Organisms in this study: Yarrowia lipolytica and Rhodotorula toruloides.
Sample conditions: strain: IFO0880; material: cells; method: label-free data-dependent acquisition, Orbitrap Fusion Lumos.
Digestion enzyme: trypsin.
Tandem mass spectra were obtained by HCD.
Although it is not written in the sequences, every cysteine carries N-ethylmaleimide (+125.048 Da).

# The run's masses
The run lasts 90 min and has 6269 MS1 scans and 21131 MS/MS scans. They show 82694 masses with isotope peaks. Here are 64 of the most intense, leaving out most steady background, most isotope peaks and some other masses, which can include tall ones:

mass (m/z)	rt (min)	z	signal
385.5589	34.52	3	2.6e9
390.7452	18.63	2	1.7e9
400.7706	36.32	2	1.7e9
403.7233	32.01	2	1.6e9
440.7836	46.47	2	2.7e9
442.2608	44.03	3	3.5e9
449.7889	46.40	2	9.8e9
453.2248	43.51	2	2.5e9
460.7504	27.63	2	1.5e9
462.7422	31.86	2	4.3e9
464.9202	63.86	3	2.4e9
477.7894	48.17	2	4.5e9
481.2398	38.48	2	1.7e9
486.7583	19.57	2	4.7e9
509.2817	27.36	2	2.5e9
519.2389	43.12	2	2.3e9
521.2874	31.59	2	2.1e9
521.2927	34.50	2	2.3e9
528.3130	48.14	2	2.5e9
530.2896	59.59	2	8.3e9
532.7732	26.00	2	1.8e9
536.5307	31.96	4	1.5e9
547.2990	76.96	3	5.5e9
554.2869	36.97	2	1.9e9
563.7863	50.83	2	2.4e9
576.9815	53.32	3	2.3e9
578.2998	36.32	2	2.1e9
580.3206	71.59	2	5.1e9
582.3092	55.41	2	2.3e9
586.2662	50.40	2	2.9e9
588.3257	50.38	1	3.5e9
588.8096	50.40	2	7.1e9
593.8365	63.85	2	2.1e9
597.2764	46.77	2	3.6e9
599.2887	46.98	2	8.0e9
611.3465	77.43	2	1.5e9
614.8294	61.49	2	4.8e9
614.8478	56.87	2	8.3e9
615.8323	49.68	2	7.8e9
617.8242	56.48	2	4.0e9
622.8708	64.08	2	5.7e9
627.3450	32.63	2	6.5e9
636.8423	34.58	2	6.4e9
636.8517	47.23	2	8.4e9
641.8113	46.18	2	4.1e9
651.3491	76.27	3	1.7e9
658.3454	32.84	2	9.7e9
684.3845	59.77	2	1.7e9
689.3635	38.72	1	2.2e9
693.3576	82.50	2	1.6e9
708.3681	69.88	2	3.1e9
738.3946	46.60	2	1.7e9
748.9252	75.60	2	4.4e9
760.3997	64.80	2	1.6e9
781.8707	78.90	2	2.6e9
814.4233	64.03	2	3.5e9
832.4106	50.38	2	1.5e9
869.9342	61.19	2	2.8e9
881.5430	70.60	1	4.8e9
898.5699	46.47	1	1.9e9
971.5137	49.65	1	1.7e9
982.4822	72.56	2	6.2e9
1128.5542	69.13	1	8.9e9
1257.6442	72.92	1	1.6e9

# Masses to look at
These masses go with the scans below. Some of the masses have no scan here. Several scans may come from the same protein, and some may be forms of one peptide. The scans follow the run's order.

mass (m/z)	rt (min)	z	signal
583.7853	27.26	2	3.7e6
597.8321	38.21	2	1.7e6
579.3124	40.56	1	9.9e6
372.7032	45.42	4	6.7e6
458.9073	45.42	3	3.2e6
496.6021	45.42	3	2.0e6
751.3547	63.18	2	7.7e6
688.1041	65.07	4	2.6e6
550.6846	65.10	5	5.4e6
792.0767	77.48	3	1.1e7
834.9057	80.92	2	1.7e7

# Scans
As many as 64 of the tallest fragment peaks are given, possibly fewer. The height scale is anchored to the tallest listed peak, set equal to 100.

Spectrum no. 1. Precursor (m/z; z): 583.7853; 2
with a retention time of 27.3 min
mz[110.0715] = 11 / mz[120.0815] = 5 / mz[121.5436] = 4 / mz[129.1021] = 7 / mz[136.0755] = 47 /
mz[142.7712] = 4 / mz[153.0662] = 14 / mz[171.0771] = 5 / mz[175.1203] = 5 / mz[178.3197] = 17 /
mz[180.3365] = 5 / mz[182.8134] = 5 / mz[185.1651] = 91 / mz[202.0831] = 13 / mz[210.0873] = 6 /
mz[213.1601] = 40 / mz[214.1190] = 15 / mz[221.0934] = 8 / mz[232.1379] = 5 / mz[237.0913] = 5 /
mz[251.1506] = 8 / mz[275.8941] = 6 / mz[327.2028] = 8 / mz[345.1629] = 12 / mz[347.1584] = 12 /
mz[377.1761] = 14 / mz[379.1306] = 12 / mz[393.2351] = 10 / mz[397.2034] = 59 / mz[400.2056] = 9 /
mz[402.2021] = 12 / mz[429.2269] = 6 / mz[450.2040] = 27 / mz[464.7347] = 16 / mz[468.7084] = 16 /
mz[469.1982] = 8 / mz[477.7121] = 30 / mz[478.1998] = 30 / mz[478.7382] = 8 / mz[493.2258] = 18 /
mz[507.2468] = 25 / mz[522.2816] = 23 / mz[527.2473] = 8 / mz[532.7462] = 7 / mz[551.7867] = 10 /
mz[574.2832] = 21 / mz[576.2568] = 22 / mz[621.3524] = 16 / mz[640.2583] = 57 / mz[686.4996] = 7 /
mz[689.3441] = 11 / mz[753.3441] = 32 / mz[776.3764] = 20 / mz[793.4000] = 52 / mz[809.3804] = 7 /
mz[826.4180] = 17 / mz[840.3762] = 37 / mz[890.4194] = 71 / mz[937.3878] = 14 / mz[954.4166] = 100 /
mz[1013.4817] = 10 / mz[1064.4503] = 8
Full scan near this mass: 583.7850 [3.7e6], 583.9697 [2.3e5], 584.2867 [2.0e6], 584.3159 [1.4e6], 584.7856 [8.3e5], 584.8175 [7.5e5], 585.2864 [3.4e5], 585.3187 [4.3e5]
Fragment matches:
- 175.1203: y1 +R
- 232.1379: y2 +G
- 493.2258: y4 +M[+15.9949]N
- 640.2583: y5 +M[+15.9949]
- 753.3441: y6 +L
- 377.1761: y6++
- 840.3762: y7 +S
- 954.4166: y8 +N
- 477.7121: y8++
- 527.2473: y9++ +V
- 213.1601: b2 +LV
- 327.2028: b3 +N
- 576.2568: y5-CH4SO
- 689.3441: y6-CH4SO
- 776.3764: y7-CH4SO
- 890.4194: y8-CH4SO
- 937.3878: y8-NH3
- 468.7084: y8-H2O++
- 469.1982: y8-NH3++
- 185.1651: a2
- 551.7867: parent-CH4SO++
- 202.0831: int NS
- 214.1190: int VN
Interpretation: LVNSLM[+15.9949]M[+15.9949]NGR
Probability correct: 0.99

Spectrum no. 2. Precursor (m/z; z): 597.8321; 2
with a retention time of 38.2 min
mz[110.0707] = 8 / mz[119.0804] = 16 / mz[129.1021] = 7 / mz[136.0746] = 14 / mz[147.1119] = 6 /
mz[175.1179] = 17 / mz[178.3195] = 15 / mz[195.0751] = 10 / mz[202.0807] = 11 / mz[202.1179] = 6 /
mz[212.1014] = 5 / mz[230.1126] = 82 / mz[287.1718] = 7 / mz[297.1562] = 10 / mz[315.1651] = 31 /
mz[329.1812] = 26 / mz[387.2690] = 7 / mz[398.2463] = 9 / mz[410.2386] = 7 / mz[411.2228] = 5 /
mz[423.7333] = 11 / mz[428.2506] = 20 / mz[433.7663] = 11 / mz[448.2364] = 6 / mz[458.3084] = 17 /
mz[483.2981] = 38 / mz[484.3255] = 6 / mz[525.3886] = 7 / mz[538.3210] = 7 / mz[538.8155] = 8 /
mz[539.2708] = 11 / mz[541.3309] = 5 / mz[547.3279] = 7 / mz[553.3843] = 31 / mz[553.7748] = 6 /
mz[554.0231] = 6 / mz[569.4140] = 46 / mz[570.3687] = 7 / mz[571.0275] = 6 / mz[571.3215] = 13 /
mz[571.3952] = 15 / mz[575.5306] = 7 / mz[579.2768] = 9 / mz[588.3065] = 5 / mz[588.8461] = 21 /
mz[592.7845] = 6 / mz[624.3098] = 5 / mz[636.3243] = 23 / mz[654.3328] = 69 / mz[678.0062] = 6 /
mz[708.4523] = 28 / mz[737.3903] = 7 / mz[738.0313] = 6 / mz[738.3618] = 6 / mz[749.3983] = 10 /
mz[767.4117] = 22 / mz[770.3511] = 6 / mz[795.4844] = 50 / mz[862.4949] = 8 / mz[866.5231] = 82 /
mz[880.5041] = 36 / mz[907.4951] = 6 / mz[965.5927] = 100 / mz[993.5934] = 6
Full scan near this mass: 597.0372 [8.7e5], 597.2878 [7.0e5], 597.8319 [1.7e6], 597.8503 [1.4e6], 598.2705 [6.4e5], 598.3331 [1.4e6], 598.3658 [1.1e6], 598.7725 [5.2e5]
Fragment matches:
- 175.1179: y1 +R
- 654.3328: y6
- 767.4117: y7 +L
- 880.5041: y8 +L
- 993.5934: y9 +I
- 202.0807: b2 +NS
- 315.1651: b3 +I
- 428.2506: b4 +L
- 541.3309: b5 +L
- 539.2708: y5-H2O
- 636.3243: y6-H2O
- 749.3983: y7-H2O
- 862.4949: y8-H2O
- 297.1562: b3-H2O
- 410.2386: b4-H2O
- 411.2228: b4-NH3
- 287.1718: a3
- 212.1014: int TAG-H2O
- 230.1126: int TAG
- 110.0707: H immonium
Interpretation: NSILLPH[+15.9949]TAGR
Probability correct: 0.70

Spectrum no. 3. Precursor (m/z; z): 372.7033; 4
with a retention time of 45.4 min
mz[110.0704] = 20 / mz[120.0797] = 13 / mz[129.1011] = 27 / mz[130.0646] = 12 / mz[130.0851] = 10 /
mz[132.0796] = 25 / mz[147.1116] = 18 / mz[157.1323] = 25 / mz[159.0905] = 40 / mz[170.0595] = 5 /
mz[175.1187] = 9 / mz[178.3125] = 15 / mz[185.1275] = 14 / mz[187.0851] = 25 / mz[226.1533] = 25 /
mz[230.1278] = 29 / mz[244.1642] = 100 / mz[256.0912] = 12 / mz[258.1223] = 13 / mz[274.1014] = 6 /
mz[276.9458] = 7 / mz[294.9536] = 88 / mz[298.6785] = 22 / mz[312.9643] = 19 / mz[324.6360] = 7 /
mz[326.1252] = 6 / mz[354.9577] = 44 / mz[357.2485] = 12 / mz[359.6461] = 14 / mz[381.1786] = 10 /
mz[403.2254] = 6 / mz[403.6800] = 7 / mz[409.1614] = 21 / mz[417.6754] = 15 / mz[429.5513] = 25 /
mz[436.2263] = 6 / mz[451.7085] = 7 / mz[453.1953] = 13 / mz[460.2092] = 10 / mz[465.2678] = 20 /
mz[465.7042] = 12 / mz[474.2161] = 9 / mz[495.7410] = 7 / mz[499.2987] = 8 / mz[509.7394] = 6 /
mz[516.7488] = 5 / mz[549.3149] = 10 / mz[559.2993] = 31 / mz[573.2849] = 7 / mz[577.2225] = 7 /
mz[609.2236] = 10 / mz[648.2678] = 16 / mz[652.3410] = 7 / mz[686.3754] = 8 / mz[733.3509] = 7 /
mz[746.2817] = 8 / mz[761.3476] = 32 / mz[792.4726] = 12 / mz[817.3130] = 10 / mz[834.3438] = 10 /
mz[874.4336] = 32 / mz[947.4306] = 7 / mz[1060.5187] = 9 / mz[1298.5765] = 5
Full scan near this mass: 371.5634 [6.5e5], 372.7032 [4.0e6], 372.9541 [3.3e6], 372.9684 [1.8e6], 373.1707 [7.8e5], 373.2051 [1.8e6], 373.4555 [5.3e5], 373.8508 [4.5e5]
Fragment matches:
- 147.1116: y1 +K
- 244.1642: y2 +P
- 357.2485: y3 +I
- 792.4726: y8
- 465.2678: y9++ +H
- 559.2993: y11++ +GM
- 652.3410: y12++ +W
- 185.1275: b2 +IA
- 947.4306: b9
- 474.2161: b9++
- 509.7394: b10++ +A
- 129.1011: y1-H2O
- 130.0851: y1-NH3
- 226.1533: y2-H2O
- 157.1323: a2
- 326.1252: int GMH
- 110.0704: H immonium
- 159.0905: W immonium
Interpretation: IAWGMHGGHAIIPK
Probability correct: 0.99

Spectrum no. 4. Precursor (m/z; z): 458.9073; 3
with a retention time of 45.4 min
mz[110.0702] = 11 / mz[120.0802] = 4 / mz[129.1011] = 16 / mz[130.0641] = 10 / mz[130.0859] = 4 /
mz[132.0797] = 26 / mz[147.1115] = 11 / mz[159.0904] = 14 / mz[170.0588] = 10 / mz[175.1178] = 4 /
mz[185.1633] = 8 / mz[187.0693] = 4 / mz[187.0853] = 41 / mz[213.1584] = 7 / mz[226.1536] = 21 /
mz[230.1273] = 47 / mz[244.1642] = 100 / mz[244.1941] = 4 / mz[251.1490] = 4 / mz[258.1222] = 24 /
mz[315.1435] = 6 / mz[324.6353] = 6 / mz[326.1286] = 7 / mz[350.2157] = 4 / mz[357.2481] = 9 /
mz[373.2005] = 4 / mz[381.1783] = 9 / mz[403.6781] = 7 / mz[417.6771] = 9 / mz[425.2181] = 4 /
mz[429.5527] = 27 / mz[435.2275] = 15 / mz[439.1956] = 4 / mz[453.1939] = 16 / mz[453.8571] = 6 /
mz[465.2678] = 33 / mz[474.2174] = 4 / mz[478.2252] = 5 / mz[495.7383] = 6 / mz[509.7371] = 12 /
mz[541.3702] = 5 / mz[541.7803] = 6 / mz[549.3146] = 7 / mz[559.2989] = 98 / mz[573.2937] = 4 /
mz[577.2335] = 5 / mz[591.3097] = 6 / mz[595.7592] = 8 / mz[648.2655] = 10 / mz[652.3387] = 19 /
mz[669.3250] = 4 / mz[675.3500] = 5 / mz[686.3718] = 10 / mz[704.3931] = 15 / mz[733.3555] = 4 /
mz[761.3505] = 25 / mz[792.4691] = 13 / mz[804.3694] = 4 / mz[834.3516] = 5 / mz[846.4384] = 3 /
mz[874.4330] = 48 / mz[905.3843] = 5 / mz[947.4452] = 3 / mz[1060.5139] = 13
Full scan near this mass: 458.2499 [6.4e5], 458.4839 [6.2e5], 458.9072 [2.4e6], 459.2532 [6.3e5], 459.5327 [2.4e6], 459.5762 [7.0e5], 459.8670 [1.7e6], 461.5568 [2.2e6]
Compared with scan 3, this peptide measures about 113.08 Da lighter. The two peak together, so the shorter may have broken off the longer in the ion source. The peaks in common include that scan's y1, y2, y3, y8, y9++, y11++ and y12++. Shifted by that mass, divided by the ion's charge: scan 3's b9 to 834.3516 (b8 here), b9++ to 417.6771 (b8++ here), b10++ to 453.1939 (b9++ here).
Fragment matches:
- 147.1115: y1 +K
- 244.1642: y2 +P
- 357.2481: y3 +I
- 541.3702: y5 +AI
- 792.4691: y8 +GGH
- 465.2678: y9++ +H
- 559.2989: y11++ +GM
- 373.2005: y11+++
- 652.3387: y12++ +W
- 435.2275: y12+++
- 258.1222: b2 +AW
- 315.1435: b3 +G
- 834.3516: b8
- 417.6771: b8++
- 905.3843: b9 +A
- 453.1939: b9++
- 509.7371: b10++ +I
- 129.1011: y1-H2O
- 130.0859: y1-NH3
- 226.1536: y2-H2O
- 230.1273: a2
- 326.1286: int GMH
- 110.0702: H immonium
- 159.0904: W immonium
Interpretation: AWGMHGGHAIIPK
Probability correct: 0.99

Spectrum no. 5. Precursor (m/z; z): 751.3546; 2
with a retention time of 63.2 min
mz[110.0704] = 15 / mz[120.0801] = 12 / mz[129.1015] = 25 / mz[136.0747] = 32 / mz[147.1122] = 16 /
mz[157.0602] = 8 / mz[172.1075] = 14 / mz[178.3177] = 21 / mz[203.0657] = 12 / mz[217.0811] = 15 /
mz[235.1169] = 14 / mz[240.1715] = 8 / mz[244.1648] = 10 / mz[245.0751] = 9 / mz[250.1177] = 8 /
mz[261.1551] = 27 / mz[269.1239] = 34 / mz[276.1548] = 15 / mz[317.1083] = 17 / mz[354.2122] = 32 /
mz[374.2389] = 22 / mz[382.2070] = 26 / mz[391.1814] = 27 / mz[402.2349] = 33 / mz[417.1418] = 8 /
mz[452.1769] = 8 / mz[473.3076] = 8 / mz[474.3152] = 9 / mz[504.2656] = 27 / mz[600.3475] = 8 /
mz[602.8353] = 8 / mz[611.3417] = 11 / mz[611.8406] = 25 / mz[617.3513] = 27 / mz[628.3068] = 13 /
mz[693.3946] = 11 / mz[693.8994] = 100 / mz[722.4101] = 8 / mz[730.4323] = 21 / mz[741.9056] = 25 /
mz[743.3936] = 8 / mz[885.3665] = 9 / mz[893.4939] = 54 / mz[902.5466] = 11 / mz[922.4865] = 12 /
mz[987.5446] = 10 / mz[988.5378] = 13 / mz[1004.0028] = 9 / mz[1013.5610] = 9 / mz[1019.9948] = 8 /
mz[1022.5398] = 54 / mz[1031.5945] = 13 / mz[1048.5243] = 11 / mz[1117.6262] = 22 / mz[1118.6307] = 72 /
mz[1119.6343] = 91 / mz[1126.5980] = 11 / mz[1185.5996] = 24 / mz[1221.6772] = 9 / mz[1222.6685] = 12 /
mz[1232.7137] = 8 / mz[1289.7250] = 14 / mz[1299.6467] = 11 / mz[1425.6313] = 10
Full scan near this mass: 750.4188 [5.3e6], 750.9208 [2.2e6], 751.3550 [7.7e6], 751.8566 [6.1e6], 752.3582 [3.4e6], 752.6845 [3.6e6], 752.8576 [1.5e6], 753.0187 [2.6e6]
Fragment matches:
- 147.1122: y1 +K
- 276.1548: y2 +E
- 391.1814: y3 +D
- 504.2656: y4 +I
- 617.3513: y5 +I
- 730.4323: y6 +L
- 893.4939: y7 +Y
- 1022.5398: y8 +E
- 1185.5996: y9 +Y
- 1299.6467: y10 +N
- 203.0657: b2 +SD
- 317.1083: b3 +N
- 885.3665: b7
- 129.1015: y1-H2O
- 136.0747: Y immonium
Interpretation: SDNYEYLIIDEK
Probability correct: 0.99

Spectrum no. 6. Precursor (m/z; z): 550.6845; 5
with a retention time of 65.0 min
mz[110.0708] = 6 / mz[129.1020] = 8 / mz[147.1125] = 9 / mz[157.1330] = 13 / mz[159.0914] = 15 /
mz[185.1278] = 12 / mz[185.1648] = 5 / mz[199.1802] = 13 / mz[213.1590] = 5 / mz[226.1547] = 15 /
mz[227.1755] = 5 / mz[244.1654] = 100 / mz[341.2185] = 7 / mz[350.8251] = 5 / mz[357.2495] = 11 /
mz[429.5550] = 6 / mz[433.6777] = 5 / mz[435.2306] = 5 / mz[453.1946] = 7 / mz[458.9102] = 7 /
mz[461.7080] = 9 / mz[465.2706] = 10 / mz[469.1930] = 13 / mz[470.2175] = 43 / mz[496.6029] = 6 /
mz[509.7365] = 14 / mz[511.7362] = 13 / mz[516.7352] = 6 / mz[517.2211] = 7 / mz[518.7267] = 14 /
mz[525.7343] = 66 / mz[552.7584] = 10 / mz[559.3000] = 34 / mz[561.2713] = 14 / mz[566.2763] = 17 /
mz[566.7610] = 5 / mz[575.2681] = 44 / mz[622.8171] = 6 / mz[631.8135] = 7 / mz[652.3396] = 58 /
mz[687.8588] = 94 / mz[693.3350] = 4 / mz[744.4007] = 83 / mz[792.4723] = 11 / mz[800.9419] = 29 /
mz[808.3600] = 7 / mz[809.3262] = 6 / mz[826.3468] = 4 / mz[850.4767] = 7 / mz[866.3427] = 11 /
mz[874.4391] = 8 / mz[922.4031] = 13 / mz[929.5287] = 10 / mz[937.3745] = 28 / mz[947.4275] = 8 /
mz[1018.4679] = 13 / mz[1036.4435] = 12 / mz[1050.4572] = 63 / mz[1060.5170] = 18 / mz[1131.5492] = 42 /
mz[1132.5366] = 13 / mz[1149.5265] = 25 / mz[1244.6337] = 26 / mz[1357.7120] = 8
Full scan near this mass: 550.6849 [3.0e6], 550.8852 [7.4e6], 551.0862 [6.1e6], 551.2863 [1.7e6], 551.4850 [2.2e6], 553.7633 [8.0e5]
Against scan 3, the neutral mass is about 1261.60 Da heavier. Shared peaks include scan 3's b2, y1, y2, y3, y8, y9++, y11++ and y12++.
Fragment matches:
- 147.1125: y1 +K
- 244.1654: y2 +P
- 357.2495: y3 +I
- 792.4723: y8
- 929.5287: y9 +H
- 465.2706: y9++
- 559.3000: y11++ +GM
- 652.3396: y12++ +W
- 435.2306: y12+++
- 687.8588: y13++ +A
- 458.9102: y13+++
- 744.4007: y14++ +I
- 496.6029: y14+++
- 800.9419: y15++ +L
- 850.4767: y16++ +V
- 185.1278: b2 +IA
- 693.3350: b7
- 808.3600: b8 +D
- 922.4031: b10 +GG
- 461.7080: b10++
- 1050.4572: b11 +Q
- 525.7343: b11++
- 1149.5265: b12 +V
- 575.2681: b12++
- 631.8135: b13++ +L
- 129.1020: y1-H2O
- 226.1547: y2-H2O
- 453.1946: b10-NH3++
- 517.2211: b11-NH3++
- 566.7610: b12-NH3++
- 157.1330: a2
- 185.1648: int VL-CO
- 199.1802: int LI-CO
- 213.1590: int VL
- 227.1755: int LI
- 341.2185: int QVL
- 110.0708: H immonium
- 159.0914: W immonium
Interpretation: IAENHGADGGQVLIAWGMHGGHAIIPK
Probability correct: 0.99

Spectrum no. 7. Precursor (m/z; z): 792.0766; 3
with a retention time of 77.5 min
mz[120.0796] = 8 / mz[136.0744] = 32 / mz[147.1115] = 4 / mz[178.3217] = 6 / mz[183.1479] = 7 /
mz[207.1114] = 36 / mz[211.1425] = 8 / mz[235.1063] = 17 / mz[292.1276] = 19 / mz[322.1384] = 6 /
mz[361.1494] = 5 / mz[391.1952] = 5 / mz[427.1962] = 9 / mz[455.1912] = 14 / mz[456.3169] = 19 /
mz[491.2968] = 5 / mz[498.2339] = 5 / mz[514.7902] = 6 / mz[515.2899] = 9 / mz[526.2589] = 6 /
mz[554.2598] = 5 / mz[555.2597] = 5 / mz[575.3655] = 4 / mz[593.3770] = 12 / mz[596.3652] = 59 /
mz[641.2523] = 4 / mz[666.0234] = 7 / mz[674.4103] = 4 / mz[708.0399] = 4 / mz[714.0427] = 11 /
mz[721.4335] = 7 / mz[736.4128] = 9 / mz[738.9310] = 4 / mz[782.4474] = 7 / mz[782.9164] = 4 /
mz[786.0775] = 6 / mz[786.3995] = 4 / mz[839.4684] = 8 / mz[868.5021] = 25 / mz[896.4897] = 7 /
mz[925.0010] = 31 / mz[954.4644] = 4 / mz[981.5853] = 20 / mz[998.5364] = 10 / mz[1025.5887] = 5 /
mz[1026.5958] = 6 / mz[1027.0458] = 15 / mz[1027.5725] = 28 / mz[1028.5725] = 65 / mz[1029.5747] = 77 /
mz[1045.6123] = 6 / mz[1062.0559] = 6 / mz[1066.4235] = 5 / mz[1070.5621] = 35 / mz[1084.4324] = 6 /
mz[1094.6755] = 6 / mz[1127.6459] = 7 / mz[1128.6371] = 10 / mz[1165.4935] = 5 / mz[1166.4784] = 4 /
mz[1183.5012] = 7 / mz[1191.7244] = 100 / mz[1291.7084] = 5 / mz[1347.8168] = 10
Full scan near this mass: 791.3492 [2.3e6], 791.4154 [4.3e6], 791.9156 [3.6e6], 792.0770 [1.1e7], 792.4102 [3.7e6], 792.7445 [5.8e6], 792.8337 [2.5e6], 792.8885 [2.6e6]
Fragment matches:
- 147.1115: y1 +K
- 456.3169: y4 +PIV
- 593.3770: y5 +H
- 721.4335: y6 +Q
- 868.5021: y7 +F
- 981.5853: y8 +L
- 491.2968: y8++
- 1094.6755: y9 +L
- 1191.7244: y10 +P
- 596.3652: y10++
- 1347.8168: y12 +GV
- 674.4103: y12++
- 738.9310: y13++ +E
- 782.4474: y14++ +S
- 839.4684: y15++ +N
- 896.4897: y16++ +N
- 925.0010: y17++ +G
- 998.5364: y18++ +F
- 1027.0458: y19++ +G
- 1070.5621: y20++ +S
- 714.0427: y20+++
- 235.1063: b2 +AY
- 322.1384: b3 +S
- 1084.4324: b11
- 1183.5012: b12 +V
- 1062.0559: y20-NH3++
- 361.1494: b4-H2O
- 1066.4235: b11-H2O
- 1165.4935: b12-H2O
- 1166.4784: b12-NH3
- 207.1114: a2
- 786.0775: parent-H2O+++
- 786.3995: parent-NH3+++
- 183.1479: int PL-CO
- 211.1425: int PL
- 292.1276: int SGF
- 455.1912: int YSGF
- 736.4128: int PLLFQH
- 120.0796: F immonium
- 136.0744: Y immonium
Interpretation: AYSGFGNNSEGVPLLFQHPIVK
Probability correct: 0.99

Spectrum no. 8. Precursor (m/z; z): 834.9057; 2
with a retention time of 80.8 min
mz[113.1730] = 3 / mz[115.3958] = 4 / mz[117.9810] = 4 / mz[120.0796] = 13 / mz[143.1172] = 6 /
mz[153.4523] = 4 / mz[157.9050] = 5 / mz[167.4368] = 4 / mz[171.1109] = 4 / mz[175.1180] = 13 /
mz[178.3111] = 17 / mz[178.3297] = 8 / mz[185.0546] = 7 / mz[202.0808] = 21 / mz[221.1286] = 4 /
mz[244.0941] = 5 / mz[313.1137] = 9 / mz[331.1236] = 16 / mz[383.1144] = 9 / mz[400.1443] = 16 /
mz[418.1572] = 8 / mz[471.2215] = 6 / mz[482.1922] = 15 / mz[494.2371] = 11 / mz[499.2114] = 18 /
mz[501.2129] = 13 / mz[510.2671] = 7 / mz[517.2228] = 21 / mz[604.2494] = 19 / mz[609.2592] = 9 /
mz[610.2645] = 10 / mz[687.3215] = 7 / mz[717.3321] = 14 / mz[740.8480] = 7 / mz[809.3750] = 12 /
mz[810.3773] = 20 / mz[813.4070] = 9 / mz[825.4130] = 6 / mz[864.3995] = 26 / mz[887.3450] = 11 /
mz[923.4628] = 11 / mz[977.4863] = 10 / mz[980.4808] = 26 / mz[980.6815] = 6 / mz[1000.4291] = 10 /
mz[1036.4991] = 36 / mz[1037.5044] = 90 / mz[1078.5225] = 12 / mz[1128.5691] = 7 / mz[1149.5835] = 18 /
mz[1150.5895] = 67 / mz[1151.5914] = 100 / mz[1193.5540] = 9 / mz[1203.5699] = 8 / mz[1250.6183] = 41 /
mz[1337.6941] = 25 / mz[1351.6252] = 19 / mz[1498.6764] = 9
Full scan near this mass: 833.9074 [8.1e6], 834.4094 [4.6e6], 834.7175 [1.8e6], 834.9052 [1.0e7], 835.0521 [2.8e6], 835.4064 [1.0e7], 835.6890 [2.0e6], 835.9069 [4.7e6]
Fragment matches:
- 175.1180: y1 +R
- 517.2228: y4 +GCG
- 604.2494: y5 +S
- 717.3321: y6 +I
- 864.3995: y7 +F
- 977.4863: y8 +L
- 1078.5225: y9 +T
- 1193.5540: y10 +D
- 1351.6252: y12 +TG
- 1498.6764: y13 +F
- 171.1109: b2 +AV
- 740.8480: y13-H2O++
- 143.1172: a2
- 120.0796: F immonium
Interpretation: AVFTGDTLFISGCGR
Probability correct: 0.99
Probably mixed in: SNESVLGGLTVDFGDR [z=2] - b2 202.0808, b3 331.1236, b4 418.1572, y4 494.2371, y5 609.2592, y7 809.3750, y10 1036.4991, y11 1149.5835

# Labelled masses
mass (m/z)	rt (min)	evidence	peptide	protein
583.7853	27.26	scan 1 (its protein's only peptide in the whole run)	LVNSLM[+15.9949]M[+15.9949]NGR	40S ribosomal protein s5 (A0A511KD00) (rests on one peptide)
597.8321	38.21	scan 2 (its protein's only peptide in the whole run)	NSILLPH[+15.9949]TAGR (uncertain)	40S ribosomal protein s5 (A0A511KD00), if the peptide is right (rests on one peptide)
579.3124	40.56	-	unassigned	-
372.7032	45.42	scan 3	IAWGMHGGHAIIPK	Xylose reductase (A0A0K3CLY8)
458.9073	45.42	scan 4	AWGMHGGHAIIPK	Xylose reductase (A0A0K3CLY8)
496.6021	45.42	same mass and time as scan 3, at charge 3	IAWGMHGGHAIIPK	Xylose reductase (A0A0K3CLY8)
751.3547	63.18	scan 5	SDNYEYLIIDEK	hydroxyacylglutathione hydrolase (A0A2T0ADD4)
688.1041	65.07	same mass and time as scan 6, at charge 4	IAENHGADGGQVLIAWGMHGGHAIIPK	Xylose reductase (A0A0K3CLY8)
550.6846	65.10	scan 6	IAENHGADGGQVLIAWGMHGGHAIIPK	Xylose reductase (A0A0K3CLY8)
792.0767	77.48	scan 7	AYSGFGNNSEGVPLLFQHPIVK	Xylose reductase (A0A0K3CLY8)
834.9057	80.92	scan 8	AVFTGDTLFISGCGR	hydroxyacylglutathione hydrolase (A0A2T0ADD4)

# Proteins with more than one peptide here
- Scans 3, 4, 6 and 7: 4 peptides of Xylose reductase (FGENESH: predicted gene_11.74, A0A0K3CLY8). These scans cover residues 212-233 and 235-261 of its 326 residues.
- Scans 5 and 8: 2 peptides of hydroxyacylglutathione hydrolase (AAT19DRAFT_13041, A0A2T0ADD4). These scans cover residues 10-21 and 129-143 of its 252 residues.